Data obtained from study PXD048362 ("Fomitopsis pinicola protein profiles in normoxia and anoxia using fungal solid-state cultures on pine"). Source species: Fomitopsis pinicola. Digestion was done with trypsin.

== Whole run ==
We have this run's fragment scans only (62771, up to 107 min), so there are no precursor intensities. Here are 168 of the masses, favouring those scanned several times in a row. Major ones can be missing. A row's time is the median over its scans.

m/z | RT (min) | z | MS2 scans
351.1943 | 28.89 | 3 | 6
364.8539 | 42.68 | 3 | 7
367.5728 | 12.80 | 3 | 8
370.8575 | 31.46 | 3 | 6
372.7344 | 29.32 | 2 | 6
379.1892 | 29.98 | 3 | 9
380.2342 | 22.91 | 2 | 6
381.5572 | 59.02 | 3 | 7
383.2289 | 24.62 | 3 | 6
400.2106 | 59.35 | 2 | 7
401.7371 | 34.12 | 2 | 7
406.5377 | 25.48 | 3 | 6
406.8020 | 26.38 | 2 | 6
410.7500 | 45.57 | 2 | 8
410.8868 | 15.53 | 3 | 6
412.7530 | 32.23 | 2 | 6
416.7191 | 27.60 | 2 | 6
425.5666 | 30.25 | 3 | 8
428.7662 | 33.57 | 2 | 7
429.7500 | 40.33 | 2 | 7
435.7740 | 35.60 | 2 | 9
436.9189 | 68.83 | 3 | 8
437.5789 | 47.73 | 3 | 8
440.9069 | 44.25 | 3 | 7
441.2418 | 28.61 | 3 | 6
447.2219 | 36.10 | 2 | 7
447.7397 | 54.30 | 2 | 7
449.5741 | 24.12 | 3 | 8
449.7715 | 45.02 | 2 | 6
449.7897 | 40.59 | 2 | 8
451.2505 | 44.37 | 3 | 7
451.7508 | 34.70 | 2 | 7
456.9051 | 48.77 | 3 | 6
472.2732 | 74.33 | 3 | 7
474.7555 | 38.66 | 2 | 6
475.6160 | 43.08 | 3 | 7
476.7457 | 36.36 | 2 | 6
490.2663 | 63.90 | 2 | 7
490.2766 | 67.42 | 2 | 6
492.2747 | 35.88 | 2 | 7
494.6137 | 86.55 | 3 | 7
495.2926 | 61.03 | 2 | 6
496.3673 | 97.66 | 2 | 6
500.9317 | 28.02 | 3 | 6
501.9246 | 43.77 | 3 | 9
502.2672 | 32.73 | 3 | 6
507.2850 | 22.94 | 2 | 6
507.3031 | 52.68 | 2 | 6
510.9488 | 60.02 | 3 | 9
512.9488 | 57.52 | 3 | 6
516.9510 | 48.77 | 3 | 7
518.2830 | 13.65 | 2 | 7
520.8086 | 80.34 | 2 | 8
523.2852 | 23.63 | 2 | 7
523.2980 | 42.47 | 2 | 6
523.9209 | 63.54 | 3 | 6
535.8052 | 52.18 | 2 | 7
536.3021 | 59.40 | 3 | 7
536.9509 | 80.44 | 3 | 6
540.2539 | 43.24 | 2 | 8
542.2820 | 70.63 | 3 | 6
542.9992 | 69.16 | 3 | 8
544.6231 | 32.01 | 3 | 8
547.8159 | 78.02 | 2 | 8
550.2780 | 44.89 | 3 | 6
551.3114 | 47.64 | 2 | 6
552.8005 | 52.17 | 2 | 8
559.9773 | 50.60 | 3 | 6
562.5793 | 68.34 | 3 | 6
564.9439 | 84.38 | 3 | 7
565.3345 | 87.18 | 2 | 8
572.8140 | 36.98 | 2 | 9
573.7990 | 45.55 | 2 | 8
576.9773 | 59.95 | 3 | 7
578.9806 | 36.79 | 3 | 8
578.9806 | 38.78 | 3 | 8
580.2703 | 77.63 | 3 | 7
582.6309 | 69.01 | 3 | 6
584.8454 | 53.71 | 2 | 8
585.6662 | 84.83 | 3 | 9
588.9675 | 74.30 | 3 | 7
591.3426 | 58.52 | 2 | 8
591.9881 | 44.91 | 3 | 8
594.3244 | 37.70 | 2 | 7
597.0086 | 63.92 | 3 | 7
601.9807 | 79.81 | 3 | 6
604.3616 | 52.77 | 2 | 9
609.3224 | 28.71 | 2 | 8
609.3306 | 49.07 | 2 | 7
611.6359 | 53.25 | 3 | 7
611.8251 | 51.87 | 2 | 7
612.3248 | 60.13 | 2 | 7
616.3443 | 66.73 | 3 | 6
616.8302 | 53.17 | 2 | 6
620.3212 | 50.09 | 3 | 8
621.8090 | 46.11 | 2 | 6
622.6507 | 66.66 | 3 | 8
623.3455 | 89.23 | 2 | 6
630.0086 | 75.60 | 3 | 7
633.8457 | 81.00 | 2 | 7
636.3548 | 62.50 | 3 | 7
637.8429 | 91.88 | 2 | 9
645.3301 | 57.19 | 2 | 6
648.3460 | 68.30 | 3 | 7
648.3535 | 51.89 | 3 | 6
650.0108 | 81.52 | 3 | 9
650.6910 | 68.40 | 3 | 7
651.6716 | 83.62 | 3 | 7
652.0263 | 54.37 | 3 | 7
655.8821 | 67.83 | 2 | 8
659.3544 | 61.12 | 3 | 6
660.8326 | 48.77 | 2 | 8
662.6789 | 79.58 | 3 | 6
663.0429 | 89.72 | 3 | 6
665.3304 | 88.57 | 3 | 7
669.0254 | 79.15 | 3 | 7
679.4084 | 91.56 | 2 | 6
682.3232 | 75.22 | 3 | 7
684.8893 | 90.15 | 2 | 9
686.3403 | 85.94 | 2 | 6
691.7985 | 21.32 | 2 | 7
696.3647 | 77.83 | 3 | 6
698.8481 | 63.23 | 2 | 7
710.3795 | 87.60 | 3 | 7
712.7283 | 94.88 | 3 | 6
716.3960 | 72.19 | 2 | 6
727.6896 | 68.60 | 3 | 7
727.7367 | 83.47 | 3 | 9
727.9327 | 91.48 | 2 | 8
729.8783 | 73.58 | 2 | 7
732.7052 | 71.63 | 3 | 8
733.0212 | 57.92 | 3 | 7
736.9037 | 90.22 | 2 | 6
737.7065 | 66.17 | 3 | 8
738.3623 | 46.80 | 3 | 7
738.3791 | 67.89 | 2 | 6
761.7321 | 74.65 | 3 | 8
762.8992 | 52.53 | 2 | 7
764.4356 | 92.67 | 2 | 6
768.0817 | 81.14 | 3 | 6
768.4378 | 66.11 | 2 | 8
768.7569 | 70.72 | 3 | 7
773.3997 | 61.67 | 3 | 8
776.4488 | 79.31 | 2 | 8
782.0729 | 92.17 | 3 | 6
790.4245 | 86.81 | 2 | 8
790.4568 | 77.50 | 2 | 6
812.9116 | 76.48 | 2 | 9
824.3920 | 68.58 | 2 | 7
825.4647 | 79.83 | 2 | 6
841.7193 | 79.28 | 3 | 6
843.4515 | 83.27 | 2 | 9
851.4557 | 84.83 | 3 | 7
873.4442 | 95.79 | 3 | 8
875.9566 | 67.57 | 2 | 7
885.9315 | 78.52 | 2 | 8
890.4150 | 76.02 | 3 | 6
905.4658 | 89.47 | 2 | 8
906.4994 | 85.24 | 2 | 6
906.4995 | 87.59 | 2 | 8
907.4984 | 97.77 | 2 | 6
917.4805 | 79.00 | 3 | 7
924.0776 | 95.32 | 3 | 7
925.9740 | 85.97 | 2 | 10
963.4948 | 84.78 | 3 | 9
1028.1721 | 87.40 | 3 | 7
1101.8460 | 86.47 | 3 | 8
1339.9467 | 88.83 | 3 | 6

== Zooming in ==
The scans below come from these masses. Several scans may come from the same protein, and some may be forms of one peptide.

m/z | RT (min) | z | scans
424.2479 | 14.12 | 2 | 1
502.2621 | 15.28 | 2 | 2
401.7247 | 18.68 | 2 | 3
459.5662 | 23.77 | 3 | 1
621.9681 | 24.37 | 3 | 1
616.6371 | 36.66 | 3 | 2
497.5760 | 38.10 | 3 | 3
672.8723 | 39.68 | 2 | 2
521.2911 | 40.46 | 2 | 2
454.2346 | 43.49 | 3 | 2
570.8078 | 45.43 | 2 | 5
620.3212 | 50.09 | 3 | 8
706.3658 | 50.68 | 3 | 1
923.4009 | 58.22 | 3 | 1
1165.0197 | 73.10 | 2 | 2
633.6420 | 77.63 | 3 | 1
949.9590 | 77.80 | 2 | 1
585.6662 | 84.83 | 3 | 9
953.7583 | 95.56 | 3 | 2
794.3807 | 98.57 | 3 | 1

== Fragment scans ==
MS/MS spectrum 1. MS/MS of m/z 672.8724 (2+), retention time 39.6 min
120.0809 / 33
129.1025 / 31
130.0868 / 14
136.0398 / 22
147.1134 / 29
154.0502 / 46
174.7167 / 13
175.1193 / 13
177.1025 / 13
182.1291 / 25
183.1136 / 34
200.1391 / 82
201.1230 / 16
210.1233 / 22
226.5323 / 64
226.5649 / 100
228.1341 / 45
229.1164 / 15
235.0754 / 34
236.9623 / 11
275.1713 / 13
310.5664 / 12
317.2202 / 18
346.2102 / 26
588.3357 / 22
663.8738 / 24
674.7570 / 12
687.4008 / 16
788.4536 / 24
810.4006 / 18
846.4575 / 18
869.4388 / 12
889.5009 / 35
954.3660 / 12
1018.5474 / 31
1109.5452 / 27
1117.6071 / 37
Leading candidate: QVVETTVELAQK
Estimated probability: 99%
Protein: Uncharacterized protein (FOMPIDRAFT_1121978, S8E6J6, Fomitopsis schrenkii)
Annotation: {"129.1025": "y1-H2O", "130.0868": "y1-NH3", "147.1134": "y1", "183.1136": "int TV-H2O", "200.1391": "a2", "201.1230": "int TV", "210.1233": "b2-H2O", "228.1341": "b2", "229.1164": "int VE", "275.1713": "y2", "346.2102": "y3", "588.3357": "y5", "663.8738": "precursor-H2O++", "687.4008": "y6", "788.4536": "y7", "869.4388": "b8-NH3", "889.5009": "y8", "1018.5474": "y9", "1117.6071": "y10"}

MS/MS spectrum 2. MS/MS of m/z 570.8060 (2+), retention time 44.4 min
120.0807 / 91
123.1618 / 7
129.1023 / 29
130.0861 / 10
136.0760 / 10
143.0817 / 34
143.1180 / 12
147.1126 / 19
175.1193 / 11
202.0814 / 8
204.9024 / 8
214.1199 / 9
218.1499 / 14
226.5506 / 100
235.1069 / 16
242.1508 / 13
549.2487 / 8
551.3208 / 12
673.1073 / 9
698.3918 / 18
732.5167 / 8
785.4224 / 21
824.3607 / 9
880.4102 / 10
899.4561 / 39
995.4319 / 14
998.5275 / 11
Leading candidate: AAVNSFGYIAK
Estimated probability: 99%
Protein: Uncharacterized protein (FOMPIDRAFT_1121978, S8E6J6, Fomitopsis schrenkii)
Annotation: {"120.0807": "Imm-F", "129.1023": "y1-H2O", "130.0861": "y1-NH3", "136.0760": "Imm-Y", "143.0817": "b2", "147.1126": "y1", "202.0814": "int NS", "214.1199": "int VN", "218.1499": "y2", "235.1069": "int SF", "242.1508": "b3", "551.3208": "y5", "698.3918": "y6", "785.4224": "y7", "899.4561": "y8", "998.5275": "y9"}

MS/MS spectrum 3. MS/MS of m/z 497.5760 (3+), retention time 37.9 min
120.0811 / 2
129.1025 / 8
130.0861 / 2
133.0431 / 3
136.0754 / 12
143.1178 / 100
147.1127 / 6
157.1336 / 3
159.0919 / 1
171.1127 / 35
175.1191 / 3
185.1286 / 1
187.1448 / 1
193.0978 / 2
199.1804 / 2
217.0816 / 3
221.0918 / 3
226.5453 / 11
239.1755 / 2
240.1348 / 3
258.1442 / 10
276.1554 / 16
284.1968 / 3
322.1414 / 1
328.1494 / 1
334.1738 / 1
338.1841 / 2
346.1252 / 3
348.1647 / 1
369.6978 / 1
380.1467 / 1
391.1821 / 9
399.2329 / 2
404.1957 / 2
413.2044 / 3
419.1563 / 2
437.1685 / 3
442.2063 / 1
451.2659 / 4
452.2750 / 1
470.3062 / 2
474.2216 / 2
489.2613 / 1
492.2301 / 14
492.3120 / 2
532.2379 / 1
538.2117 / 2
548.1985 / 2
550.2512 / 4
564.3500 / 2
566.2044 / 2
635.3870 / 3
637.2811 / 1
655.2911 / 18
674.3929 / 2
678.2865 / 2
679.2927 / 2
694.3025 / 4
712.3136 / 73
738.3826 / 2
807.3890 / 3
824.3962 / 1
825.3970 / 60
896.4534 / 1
Leading candidate: EGKYM(+15.99)AC(+57.02)ALLYR
Estimated probability: 90%
Protein: Tubulin alpha chain (FOMPIDRAFT_1040363, S8EJU1, Fomitopsis schrenkii)
Annotation: {"133.0431": "Imm-C(cam)", "136.0754": "Imm-Y", "175.1191": "y1", "338.1841": "y2", "451.2659": "y3", "564.3500": "y4", "635.3870": "y5", "678.2865": "b6-H2O"}
Looks chimeric with: GILGYTDEK/2 at m/z 498.26, with y1 147.1127, b2 171.1127, y2 276.1554, b3 284.1968, y3 391.1821, y4 492.2301, y5 655.2911, y6 712.3136, y7 825.3970

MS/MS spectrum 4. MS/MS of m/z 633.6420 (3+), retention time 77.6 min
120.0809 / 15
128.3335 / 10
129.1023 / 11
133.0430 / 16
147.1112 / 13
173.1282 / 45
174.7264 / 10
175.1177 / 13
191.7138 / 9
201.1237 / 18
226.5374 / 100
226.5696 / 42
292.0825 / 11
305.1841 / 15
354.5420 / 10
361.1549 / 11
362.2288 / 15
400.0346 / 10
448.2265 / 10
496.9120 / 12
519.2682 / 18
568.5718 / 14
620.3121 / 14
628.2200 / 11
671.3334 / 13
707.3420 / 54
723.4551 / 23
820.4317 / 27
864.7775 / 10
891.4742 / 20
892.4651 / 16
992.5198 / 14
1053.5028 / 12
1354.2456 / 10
Leading candidate: SLC(+57.02)MLSNTTAISTAWSR
Estimated probability: 99%
Protein: Tubulin alpha chain (FOMPIDRAFT_1040363, S8EJU1, Fomitopsis schrenkii)
Annotation: {"133.0430": "Imm-C(cam)", "173.1282": "a2", "175.1177": "y1", "201.1237": "b2", "361.1549": "b3", "448.2265": "y3", "519.2682": "y4", "620.3121": "y5", "707.3420": "y6", "820.4317": "y7", "891.4742": "y8", "992.5198": "y9"}

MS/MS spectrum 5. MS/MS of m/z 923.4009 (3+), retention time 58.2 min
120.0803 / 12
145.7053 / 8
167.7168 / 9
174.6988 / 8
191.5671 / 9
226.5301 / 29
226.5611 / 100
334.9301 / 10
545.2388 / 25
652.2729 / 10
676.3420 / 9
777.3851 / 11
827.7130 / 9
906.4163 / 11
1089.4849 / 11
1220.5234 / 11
Leading candidate: AHHEQNSVADMTFSC(+57.02)FETGNQMVK
Estimated probability: 60%
Protein: Tubulin alpha chain (FOMPIDRAFT_1040363, S8EJU1, Fomitopsis schrenkii), if the peptide is right
Annotation: {"120.0803": "Imm-F", "545.2388": "b10++", "652.2729": "b12-H2O++", "676.3420": "y6", "777.3851": "y7", "1089.4849": "b10", "1220.5234": "b11"}

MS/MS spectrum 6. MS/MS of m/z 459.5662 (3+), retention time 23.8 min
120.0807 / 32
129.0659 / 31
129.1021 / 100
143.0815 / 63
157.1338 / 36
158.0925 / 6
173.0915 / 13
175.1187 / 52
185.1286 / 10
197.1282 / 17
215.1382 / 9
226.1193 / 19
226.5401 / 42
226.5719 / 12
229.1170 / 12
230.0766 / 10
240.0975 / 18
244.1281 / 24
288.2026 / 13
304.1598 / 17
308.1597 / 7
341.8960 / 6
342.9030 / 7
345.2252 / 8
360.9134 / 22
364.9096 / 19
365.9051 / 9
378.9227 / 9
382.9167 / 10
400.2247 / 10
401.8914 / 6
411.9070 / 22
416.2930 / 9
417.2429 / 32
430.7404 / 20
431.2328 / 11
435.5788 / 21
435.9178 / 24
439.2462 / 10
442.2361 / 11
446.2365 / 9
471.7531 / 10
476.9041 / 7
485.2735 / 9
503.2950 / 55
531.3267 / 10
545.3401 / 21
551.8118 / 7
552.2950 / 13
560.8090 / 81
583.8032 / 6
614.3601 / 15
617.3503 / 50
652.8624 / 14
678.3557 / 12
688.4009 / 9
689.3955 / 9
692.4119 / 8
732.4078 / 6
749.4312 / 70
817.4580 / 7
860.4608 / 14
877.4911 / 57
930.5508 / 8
Leading candidate: EQIDNVM(+15.99)DKIR
Estimated probability: 90%
Protein: Tubulin alpha chain (FOMPIDRAFT_1040363, S8EJU1, Fomitopsis schrenkii)
Annotation: {"158.0925": "y1-NH3", "175.1187": "y1", "240.0975": "b2-H2O", "288.2026": "y2", "416.2930": "y3", "446.2365": "y7++", "531.3267": "y4", "614.3601": "y5-CH4SO", "678.3557": "y5"}
Looks chimeric with: AALDKQGFKIER/3 at m/z 459.26, with b2 143.0815, y2 304.1598, y3 417.2429, y4 545.3401, y6 749.4312, y7 877.4911

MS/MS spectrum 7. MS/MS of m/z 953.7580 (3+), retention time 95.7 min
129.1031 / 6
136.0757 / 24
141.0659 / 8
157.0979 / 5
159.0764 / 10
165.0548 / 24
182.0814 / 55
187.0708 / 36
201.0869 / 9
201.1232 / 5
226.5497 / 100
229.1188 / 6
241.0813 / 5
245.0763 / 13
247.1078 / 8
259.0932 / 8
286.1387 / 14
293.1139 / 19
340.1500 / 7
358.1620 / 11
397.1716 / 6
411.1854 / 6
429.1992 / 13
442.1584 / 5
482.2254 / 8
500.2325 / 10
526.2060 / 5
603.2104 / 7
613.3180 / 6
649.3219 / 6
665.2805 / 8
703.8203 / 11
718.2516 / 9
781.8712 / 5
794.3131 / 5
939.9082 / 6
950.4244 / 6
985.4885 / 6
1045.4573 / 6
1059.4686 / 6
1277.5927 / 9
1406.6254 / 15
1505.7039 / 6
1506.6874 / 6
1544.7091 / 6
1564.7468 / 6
Leading candidate: EDLAALEKDYEEVGIDSADAEEVGEY
Estimated probability: 90%
Protein: Tubulin alpha chain (FOMPIDRAFT_1040363, S8EJU1, Fomitopsis schrenkii)
Annotation: {"129.1031": "int VG-CO", "136.0757": "Imm-Y", "141.0659": "int SA-H2O", "157.0979": "int VG", "159.0764": "int SA", "182.0814": "y1", "187.0708": "int AD", "201.0869": "int AE", "201.1232": "int DL-CO", "229.1188": "int DL", "241.0813": "int EE-H2O", "245.0763": "b2", "259.0932": "int EE", "286.1387": "int EVG", "293.1139": "y2-H2O", "340.1500": "b3-H2O", "358.1620": "b3", "411.1854": "b4-H2O", "429.1992": "b4", "482.2254": "b5-H2O", "500.2325": "b5", "613.3180": "b6", "703.8203": "b12++", "781.8712": "b14++", "985.4885": "b9", "1059.4686": "y19++", "1277.5927": "b11", "1406.6254": "b12", "1505.7039": "b13", "1544.7091": "b14-H2O"}

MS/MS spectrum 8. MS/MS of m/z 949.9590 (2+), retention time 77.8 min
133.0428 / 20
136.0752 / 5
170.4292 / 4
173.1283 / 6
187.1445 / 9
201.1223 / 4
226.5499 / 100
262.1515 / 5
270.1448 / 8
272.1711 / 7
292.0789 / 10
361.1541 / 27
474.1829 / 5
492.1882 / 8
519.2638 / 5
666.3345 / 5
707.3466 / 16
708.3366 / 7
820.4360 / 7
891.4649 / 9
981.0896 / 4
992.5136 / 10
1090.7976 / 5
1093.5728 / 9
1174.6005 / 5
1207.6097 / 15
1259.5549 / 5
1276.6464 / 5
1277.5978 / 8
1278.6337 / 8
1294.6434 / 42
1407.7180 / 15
Same neutral mass as scan 4, at another charge and at about the same time. The peaks in common include scan 4's b2, b3, y4, y6, y7, y8 and y9.
Leading candidate: SLC(+57.02)MLSNTTAISTAWSR
Estimated probability: 99%
Protein: Tubulin alpha chain (FOMPIDRAFT_1040363, S8EJU1, Fomitopsis schrenkii)
Annotation: {"133.0428": "Imm-C(cam)", "173.1283": "a2", "201.1223": "b2", "262.1515": "y2", "292.0789": "int C(+57.02)M", "361.1541": "b3", "474.1829": "b4-H2O", "492.1882": "b4", "519.2638": "y4", "707.3466": "y6", "820.4360": "y7", "891.4649": "y8", "992.5136": "y9", "1093.5728": "y10", "1207.6097": "y11", "1276.6464": "y12-H2O", "1277.5978": "y12-NH3", "1294.6434": "y12", "1407.7180": "y13"}

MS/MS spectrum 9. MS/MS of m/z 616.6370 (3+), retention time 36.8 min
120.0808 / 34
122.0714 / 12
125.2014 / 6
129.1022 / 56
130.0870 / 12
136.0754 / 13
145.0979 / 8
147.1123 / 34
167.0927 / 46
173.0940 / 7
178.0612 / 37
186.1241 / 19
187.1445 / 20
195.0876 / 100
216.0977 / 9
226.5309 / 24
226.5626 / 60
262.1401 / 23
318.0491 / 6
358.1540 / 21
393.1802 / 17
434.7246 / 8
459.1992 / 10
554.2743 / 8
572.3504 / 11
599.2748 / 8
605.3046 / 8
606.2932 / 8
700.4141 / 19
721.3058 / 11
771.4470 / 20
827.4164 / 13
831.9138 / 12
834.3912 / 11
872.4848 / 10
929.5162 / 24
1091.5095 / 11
Leading candidate: GHYTIGKEQIDNVMDK
Estimated probability: 99%
Protein: Tubulin alpha chain (FOMPIDRAFT_1040363, S8EJU1, Fomitopsis schrenkii)
Annotation: {"129.1022": "y1-H2O", "130.0870": "y1-NH3", "136.0754": "Imm-Y", "147.1123": "y1", "167.0927": "a2", "186.1241": "int GK", "195.0876": "b2", "262.1401": "y2", "358.1540": "b3", "393.1802": "y3", "434.7246": "b8-H2O++", "459.1992": "b4", "554.2743": "b5-H2O", "606.2932": "y5", "721.3058": "y6", "827.4164": "y14++", "834.3912": "y7", "1091.5095": "y9"}

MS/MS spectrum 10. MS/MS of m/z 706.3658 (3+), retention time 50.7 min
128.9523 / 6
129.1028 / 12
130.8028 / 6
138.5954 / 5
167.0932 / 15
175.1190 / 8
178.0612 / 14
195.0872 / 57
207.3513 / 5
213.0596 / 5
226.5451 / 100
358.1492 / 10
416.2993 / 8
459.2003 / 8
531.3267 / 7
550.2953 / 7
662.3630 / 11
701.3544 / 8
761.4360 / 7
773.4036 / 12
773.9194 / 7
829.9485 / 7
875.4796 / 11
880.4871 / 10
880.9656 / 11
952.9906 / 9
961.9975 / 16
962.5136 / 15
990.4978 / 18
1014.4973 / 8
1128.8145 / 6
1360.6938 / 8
Compared with scan 9, the neutral mass is about 269.19 Da heavier. Shared peaks include scan 9's b2, b3 and b4. Shifted by that mass: scan 9's y1 to 416.2993 (y3 here), y2 to 531.3267 (y4 here), y3 to 662.3630 (y5 here), y5 to 875.4796 (y7 here), y6 to 990.4978 (y8 here).
Leading candidate: GHYTIGKEQIDNVMDKIR
Estimated probability: 99%
Protein: Tubulin alpha chain (FOMPIDRAFT_1040363, S8EJU1, Fomitopsis schrenkii)
Annotation: {"167.0932": "a2", "175.1190": "y1", "195.0872": "b2", "358.1492": "b3", "416.2993": "y3", "459.2003": "b4", "531.3267": "y4", "662.3630": "y5", "761.4360": "y6", "773.4036": "y13++", "829.9485": "y14++", "875.4796": "y7", "880.4871": "y15++", "952.9906": "y16-H2O++", "961.9975": "y16++", "990.4978": "y8", "1014.4973": "b9", "1360.6938": "y11"}

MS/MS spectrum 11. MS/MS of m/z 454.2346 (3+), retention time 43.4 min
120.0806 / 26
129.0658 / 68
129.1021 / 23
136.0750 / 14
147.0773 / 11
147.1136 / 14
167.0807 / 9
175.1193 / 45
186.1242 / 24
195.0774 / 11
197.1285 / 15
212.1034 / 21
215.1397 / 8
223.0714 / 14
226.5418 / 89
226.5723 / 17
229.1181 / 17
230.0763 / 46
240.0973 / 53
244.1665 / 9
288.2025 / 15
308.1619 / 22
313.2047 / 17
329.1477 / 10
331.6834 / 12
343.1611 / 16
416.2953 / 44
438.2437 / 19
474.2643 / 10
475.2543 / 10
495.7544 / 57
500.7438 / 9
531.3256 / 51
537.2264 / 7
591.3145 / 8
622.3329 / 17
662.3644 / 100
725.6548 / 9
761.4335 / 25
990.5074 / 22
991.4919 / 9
Compared with scan 6, the neutral mass is about 15.99 Da lighter. The peaks in common include that scan's y1, y2, y3 and y4. Shifted by that mass, divided by the ion's charge: scan 6's y5 to 662.3644, y7++ to 438.2437.
Leading candidate: EQIDNVMDKIR
Estimated probability: 99%
Protein: Tubulin alpha chain (FOMPIDRAFT_1040363, S8EJU1, Fomitopsis schrenkii)
Annotation: {"175.1193": "y1", "229.1181": "int ID", "230.0763": "int DN", "240.0973": "b2-H2O", "288.2025": "y2", "329.1477": "int DNV", "331.6834": "y5++", "343.1611": "int IDN", "416.2953": "y3", "438.2437": "y7++", "495.7544": "y8++", "531.3256": "y4", "662.3644": "y5", "761.4335": "y6", "990.5074": "y8"}

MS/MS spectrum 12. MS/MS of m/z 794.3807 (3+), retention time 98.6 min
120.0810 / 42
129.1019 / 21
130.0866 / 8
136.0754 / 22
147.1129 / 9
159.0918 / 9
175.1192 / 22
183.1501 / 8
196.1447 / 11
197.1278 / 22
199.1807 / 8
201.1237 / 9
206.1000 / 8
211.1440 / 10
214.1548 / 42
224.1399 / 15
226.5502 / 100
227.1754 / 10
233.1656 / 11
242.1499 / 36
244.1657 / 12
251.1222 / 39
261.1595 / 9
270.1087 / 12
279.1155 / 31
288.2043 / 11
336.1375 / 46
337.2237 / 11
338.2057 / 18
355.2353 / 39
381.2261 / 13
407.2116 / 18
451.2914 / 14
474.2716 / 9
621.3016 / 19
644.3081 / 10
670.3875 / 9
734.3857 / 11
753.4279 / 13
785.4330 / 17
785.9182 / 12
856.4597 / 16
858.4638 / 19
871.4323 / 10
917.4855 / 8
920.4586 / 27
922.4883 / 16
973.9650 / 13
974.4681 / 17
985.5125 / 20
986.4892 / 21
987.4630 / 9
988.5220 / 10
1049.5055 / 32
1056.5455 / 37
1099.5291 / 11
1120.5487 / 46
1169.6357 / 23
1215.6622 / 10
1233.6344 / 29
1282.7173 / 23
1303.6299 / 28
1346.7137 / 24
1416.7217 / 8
Leading candidate: MFGVPGDFNLGFLDFVEDHPK
Estimated probability: 99%
Protein: Pyruvate decarboxylase (DAEQUDRAFT_721483, A0A165TUK4, Daedalea quercina)
Annotation: {"120.0810": "Imm-F", "129.1019": "y1-H2O", "130.0866": "y1-NH3", "147.1129": "y1", "244.1657": "y2", "251.1222": "a2", "270.1087": "int PGD", "279.1155": "b2", "336.1375": "b3", "381.2261": "y3", "644.3081": "int PGDFNL", "871.4323": "y7", "973.9650": "y17++", "974.4681": "y17++ 13C", "1099.5291": "y9", "1303.6299": "y11", "1416.7217": "y12"}

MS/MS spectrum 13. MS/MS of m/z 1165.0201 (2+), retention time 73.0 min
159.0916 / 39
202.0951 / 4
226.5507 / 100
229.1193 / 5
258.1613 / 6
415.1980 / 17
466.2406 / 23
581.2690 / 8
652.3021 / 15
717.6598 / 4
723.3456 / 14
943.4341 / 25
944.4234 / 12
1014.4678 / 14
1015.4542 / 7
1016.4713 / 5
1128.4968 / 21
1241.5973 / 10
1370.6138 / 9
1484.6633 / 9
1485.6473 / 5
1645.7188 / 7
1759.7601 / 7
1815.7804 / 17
Leading candidate: IDWVGNC(+57.02)NELNAGYAADGYAR
Estimated probability: 99%
Protein: Pyruvate decarboxylase (DAEQUDRAFT_721483, A0A165TUK4, Daedalea quercina)
Annotation: {"159.0916": "Imm-W", "229.1193": "b2", "415.1980": "b3", "466.2406": "y4", "581.2690": "y5", "652.3021": "y6", "723.3456": "y7", "943.4341": "y9", "1014.4678": "y10", "1128.4968": "y11", "1241.5973": "y12", "1370.6138": "y13", "1484.6633": "y14", "1815.7804": "y17"}

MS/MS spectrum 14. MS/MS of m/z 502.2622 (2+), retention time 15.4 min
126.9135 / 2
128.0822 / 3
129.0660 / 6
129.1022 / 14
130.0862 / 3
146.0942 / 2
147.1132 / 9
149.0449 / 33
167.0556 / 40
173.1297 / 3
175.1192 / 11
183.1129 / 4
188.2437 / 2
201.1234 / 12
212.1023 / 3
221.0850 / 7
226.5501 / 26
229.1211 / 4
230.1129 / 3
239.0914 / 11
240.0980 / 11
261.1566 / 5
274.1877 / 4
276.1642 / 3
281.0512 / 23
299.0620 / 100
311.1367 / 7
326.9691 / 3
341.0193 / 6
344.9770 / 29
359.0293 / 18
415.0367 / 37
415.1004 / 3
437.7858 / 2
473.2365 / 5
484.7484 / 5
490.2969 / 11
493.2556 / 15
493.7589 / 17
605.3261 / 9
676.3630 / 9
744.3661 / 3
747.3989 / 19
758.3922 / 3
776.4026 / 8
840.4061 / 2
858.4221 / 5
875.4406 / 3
Leading candidate: QQAADLTTR
Estimated probability: 99%
Protein: Uncharacterized protein (FOMPIDRAFT_1121978, S8E6J6, Fomitopsis schrenkii)
Annotation: {"175.1192": "y1", "240.0980": "b2-NH3", "276.1642": "y2", "311.1367": "b3-NH3", "490.2969": "y4", "493.2556": "precursor-H2O++", "493.7589": "precursor-H2O++ 13C", "605.3261": "y5", "676.3630": "y6", "747.3989": "y7"}

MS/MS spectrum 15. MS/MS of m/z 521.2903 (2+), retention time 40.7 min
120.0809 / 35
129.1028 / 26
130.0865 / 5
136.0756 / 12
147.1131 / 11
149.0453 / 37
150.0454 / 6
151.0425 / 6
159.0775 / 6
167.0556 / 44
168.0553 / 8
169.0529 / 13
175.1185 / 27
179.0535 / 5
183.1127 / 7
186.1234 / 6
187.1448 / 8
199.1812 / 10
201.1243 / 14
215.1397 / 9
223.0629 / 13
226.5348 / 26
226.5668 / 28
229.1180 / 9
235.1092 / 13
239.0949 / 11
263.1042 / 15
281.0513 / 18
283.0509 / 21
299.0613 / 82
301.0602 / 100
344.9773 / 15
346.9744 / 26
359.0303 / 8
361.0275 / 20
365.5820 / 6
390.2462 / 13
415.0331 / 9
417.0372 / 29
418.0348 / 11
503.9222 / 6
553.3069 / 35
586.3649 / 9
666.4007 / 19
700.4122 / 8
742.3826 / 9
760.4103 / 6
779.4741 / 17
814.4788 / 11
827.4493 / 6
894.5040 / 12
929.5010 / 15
Leading candidate: FDLLYSKR
Estimated probability: 99%
Protein: Tubulin alpha chain (FOMPIDRAFT_1040363, S8EJU1, Fomitopsis schrenkii)
Annotation: {"120.0809": "Imm-F", "136.0756": "Imm-Y", "175.1185": "y1", "235.1092": "a2", "263.1042": "b2", "390.2462": "y3", "553.3069": "y4", "666.4007": "y5", "779.4741": "y6", "894.5040": "y7"}

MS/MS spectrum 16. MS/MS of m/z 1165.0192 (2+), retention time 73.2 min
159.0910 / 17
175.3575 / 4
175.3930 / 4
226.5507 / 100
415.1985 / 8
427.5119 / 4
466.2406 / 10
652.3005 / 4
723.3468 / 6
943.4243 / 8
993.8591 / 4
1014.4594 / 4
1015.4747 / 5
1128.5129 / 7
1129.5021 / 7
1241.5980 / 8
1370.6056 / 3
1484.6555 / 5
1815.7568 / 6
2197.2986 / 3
Same precursor as scan 13 and at about the same time. Recurring here: that scan's y6, y7, y9, y10, y11, y12, y14 and y17.
Leading candidate: IDWVGNC(+57.02)NELNAGYAADGYAR
Estimated probability: 99%
Protein: Pyruvate decarboxylase (DAEQUDRAFT_721483, A0A165TUK4, Daedalea quercina)
Annotation: {"159.0910": "Imm-W", "415.1985": "b3", "466.2406": "y4", "652.3005": "y6", "723.3468": "y7", "943.4243": "y9", "1014.4594": "y10", "1128.5129": "y11", "1241.5980": "y12", "1484.6555": "y14", "1815.7568": "y17"}

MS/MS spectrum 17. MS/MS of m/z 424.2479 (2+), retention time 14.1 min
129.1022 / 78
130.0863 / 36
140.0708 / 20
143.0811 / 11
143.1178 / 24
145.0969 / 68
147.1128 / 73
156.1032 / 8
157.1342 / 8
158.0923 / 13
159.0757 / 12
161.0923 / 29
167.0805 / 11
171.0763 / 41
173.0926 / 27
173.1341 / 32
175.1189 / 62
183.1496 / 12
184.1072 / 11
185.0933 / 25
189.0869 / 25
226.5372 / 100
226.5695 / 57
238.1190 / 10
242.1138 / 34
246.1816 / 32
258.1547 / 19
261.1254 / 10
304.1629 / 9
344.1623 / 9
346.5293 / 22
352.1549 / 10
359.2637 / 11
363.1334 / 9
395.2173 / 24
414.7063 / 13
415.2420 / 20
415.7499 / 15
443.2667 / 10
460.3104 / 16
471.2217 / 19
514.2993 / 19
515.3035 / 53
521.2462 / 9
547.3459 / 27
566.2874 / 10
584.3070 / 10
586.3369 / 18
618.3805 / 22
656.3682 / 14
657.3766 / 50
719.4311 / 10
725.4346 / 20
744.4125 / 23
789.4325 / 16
Leading candidate: QTASTIVK
Estimated probability: 99%
Protein: Uncharacterized protein (FOMPIDRAFT_1121978, S8E6J6, Fomitopsis schrenkii)
Annotation: {"129.1022": "y1-H2O", "130.0863": "y1-NH3", "147.1128": "y1", "246.1816": "y2", "359.2637": "y3", "415.2420": "precursor-H2O++", "460.3104": "y4", "471.2217": "b5-H2O", "547.3459": "y5", "584.3070": "b6-H2O", "618.3805": "y6", "719.4311": "y7"}

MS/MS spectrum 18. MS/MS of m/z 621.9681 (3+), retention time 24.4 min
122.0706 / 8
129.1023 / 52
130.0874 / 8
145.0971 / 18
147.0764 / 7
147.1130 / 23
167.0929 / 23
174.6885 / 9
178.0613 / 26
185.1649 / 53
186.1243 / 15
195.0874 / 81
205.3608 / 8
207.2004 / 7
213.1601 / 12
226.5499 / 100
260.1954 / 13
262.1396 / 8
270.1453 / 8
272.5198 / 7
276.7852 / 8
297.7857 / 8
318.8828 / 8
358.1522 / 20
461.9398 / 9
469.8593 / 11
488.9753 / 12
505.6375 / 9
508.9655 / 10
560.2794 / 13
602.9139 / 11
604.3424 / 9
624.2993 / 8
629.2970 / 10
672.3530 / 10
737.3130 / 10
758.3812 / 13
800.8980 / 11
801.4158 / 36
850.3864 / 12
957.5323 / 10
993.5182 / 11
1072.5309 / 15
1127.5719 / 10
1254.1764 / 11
Relative to scan 9, the neutral mass is about 15.99 Da heavier. Shared peaks include that scan's b2, b3, y1 and y2. Moved by the same mass: scan 9's y6 to 737.3130, y7 to 850.3864.
Leading candidate: GHYTIGKEQIDNVM(+15.99)DK
Estimated probability: 90%
Protein: Tubulin alpha chain (FOMPIDRAFT_1040363, S8EJU1, Fomitopsis schrenkii)
Annotation: {"129.1023": "y1-H2O", "130.0874": "y1-NH3", "147.1130": "y1", "167.0929": "a2", "195.0874": "b2", "262.1396": "y2", "358.1522": "b3", "629.2970": "b6", "737.3130": "y6", "850.3864": "y7", "1127.5719": "b10"}

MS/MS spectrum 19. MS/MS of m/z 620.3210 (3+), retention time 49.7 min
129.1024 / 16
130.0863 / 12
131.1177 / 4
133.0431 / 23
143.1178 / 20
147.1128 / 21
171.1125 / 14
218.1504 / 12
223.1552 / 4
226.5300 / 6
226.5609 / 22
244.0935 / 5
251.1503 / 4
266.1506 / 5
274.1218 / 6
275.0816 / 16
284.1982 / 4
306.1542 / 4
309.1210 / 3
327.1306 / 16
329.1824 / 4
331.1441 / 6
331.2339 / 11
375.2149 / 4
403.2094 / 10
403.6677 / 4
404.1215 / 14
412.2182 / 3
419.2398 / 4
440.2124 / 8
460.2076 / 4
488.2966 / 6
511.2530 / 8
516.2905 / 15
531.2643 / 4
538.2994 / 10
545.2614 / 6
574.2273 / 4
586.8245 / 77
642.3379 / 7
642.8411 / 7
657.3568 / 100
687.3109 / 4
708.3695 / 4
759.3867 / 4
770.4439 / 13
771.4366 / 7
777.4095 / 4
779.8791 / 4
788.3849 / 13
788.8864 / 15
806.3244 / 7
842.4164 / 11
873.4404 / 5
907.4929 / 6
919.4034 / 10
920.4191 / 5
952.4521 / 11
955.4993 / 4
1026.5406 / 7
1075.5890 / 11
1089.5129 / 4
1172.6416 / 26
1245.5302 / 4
Leading candidate: LGIC(+57.02)NEPPAHIPGGDLAK
Estimated probability: 99%
Protein: Tubulin alpha chain (FOMPIDRAFT_1040363, S8EJU1, Fomitopsis schrenkii)
Annotation: {"129.1024": "y1-H2O", "130.0863": "y1-NH3", "133.0431": "Imm-C(cam)", "143.1178": "a2", "147.1128": "y1", "171.1125": "b2", "218.1504": "y2", "223.1552": "int HI-CO", "244.0935": "int NE", "251.1503": "int HI", "266.1506": "int PPA", "274.1218": "int IC(+57.02)", "275.0816": "int C(+57.02)N", "284.1982": "b3", "306.1542": "int PAH", "327.1306": "int PGGD", "329.1824": "y7++", "331.1441": "int GIC(+57.02)", "331.2339": "y3", "403.2094": "int PPAH", "404.1215": "int C(+57.02)NE", "419.2398": "int PAHI", "440.2124": "int PGGDL", "511.2530": "int PGGDLA", "516.2905": "int PPAHI", "538.2994": "y11++", "545.2614": "b10++", "586.8245": "y12++", "642.3379": "y13-H2O++", "642.8411": "y13-NH3++", "657.3568": "y7", "687.3109": "b6", "708.3695": "y14++", "770.4439": "y8", "779.8791": "y15-NH3++", "788.3849": "y15++", "788.8864": "y15++ 13C", "873.4404": "y17++", "907.4929": "y9", "952.4521": "b9", "1075.5890": "y11", "1089.5129": "b10", "1172.6416": "y12"}

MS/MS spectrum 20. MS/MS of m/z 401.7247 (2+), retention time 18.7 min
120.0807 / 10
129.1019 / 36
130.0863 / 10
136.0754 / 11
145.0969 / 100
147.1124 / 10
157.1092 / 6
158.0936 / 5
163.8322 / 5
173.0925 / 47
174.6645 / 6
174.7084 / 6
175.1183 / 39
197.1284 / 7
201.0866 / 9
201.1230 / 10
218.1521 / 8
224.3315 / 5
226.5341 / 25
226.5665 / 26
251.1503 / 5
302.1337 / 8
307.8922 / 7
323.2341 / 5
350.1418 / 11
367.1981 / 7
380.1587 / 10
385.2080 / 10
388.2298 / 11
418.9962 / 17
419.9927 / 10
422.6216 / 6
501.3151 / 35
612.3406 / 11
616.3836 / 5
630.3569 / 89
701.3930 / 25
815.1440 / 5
Leading candidate: TAELNVR
Estimated probability: 98%
Protein: Uncharacterized protein (FOMPIDRAFT_1121978, S8E6J6, Fomitopsis schrenkii)
Annotation: {"145.0969": "a2", "157.1092": "y1-H2O", "158.0936": "y1-NH3", "173.0925": "b2", "175.1183": "y1", "201.0866": "int AE", "302.1337": "b3", "388.2298": "y3", "501.3151": "y4", "612.3406": "y5-H2O", "630.3569": "y5", "701.3930": "y6"}

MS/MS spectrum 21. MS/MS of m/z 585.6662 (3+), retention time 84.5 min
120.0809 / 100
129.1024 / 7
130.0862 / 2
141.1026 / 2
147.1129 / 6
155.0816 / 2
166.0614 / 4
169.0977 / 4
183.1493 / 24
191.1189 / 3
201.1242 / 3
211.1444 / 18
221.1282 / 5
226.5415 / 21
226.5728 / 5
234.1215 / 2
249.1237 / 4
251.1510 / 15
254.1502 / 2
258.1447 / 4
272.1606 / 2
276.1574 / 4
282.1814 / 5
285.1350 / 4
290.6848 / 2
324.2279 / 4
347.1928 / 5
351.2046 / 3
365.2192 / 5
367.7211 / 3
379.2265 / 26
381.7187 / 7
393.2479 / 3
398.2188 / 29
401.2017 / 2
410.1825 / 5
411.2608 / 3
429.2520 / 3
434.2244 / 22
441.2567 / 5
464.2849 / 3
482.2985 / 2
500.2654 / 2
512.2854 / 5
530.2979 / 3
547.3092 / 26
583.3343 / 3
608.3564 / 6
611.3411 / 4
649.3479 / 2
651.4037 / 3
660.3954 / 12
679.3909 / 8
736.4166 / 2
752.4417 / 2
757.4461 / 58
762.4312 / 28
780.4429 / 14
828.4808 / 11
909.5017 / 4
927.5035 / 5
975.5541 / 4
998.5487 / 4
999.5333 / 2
Leading candidate: IHFPLATFAPIISAEK
Estimated probability: 99%
Protein: Tubulin alpha chain (FOMPIDRAFT_1040363, S8EJU1, Fomitopsis schrenkii)
Annotation: {"120.0809": "Imm-F", "129.1024": "y1-H2O", "130.0862": "y1-NH3", "141.1026": "int AP-CO", "147.1129": "y1", "169.0977": "int AP", "183.1493": "int PL-CO", "201.1242": "int IS", "211.1444": "int PL", "221.1282": "int TF-CO", "249.1237": "int TF", "251.1510": "b2", "254.1502": "int ISA-H2O", "258.1447": "y2-H2O", "272.1606": "int ISA", "276.1574": "y2", "282.1814": "int PLA", "285.1350": "int HF", "324.2279": "int PII", "347.1928": "y3", "379.2265": "y7++", "381.7187": "b7-H2O++", "398.2188": "b3", "401.2017": "int ISAE", "411.2608": "int PIIS", "429.2520": "int FPLA", "434.2244": "y4", "482.2985": "int PIISA", "530.2979": "int PLATF", "547.3092": "y5", "608.3564": "b5", "611.3411": "int PIISAE", "660.3954": "y6", "679.3909": "b6", "752.4417": "a7", "757.4461": "y7", "762.4312": "b7-H2O", "780.4429": "b7", "828.4808": "y8", "909.5017": "b8-H2O", "927.5035": "b8", "975.5541": "y9", "998.5487": "b9"}

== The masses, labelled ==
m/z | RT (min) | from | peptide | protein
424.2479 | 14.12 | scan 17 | QTASTIVK | Uncharacterized protein (S8E6J6)
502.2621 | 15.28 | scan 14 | QQAADLTTR | Uncharacterized protein (S8E6J6)
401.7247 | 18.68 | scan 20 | TAELNVR | Uncharacterized protein (S8E6J6)
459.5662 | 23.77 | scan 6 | EQIDNVM(+15.99)DKIR | Tubulin alpha chain (S8EJU1)
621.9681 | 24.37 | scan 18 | GHYTIGKEQIDNVM(+15.99)DK | Tubulin alpha chain (S8EJU1)
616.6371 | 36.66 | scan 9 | GHYTIGKEQIDNVMDK | Tubulin alpha chain (S8EJU1)
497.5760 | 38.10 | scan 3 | EGKYM(+15.99)AC(+57.02)ALLYR | Tubulin alpha chain (S8EJU1)
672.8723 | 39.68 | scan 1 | QVVETTVELAQK | Uncharacterized protein (S8E6J6)
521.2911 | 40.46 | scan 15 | FDLLYSKR | Tubulin alpha chain (S8EJU1)
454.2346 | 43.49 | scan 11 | EQIDNVMDKIR | Tubulin alpha chain (S8EJU1)
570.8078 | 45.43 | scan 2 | AAVNSFGYIAK | Uncharacterized protein (S8E6J6)
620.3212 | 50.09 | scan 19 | LGIC(+57.02)NEPPAHIPGGDLAK | Tubulin alpha chain (S8EJU1)
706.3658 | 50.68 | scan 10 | GHYTIGKEQIDNVMDKIR | Tubulin alpha chain (S8EJU1)
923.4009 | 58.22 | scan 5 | AHHEQNSVADMTFSC(+57.02)FETGNQMVK (uncertain) | Tubulin alpha chain (S8EJU1), if the peptide is right
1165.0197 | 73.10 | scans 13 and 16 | IDWVGNC(+57.02)NELNAGYAADGYAR | Pyruvate decarboxylase (A0A165TUK4)
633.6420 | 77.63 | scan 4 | SLC(+57.02)MLSNTTAISTAWSR | Tubulin alpha chain (S8EJU1)
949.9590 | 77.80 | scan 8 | SLC(+57.02)MLSNTTAISTAWSR | Tubulin alpha chain (S8EJU1)
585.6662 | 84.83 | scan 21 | IHFPLATFAPIISAEK | Tubulin alpha chain (S8EJU1)
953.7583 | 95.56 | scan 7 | EDLAALEKDYEEVGIDSADAEEVGEY | Tubulin alpha chain (S8EJU1)
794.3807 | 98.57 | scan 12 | MFGVPGDFNLGFLDFVEDHPK | Pyruvate decarboxylase (A0A165TUK4)

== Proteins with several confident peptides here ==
- Scans 1, 2, 14, 17 and 20: 5 peptides of Uncharacterized protein (FOMPIDRAFT_1121978, S8E6J6, Fomitopsis schrenkii). These scans cover residues 668-679, 785-793, 912-922, 974-980 and 1022-1029 of its 1142 residues.
- Scans 3, 4, 6, 7, 8, 9, 10, 11, 15, 18, 19 and 21: 9 peptides of Tubulin alpha chain (FOMPIDRAFT_1040363, S8EJU1, Fomitopsis schrenkii). These scans cover residues 103-120, 262-277, 306-317, 350-367, 371-387, 392-399 and 420-445 of its 445 residues. Scan 5 may belong here too.
- Scans 12, 13 and 16: 2 peptides of Pyruvate decarboxylase (DAEQUDRAFT_721483, A0A165TUK4, Daedalea quercina). These scans cover residues 54-95 of its 610 residues.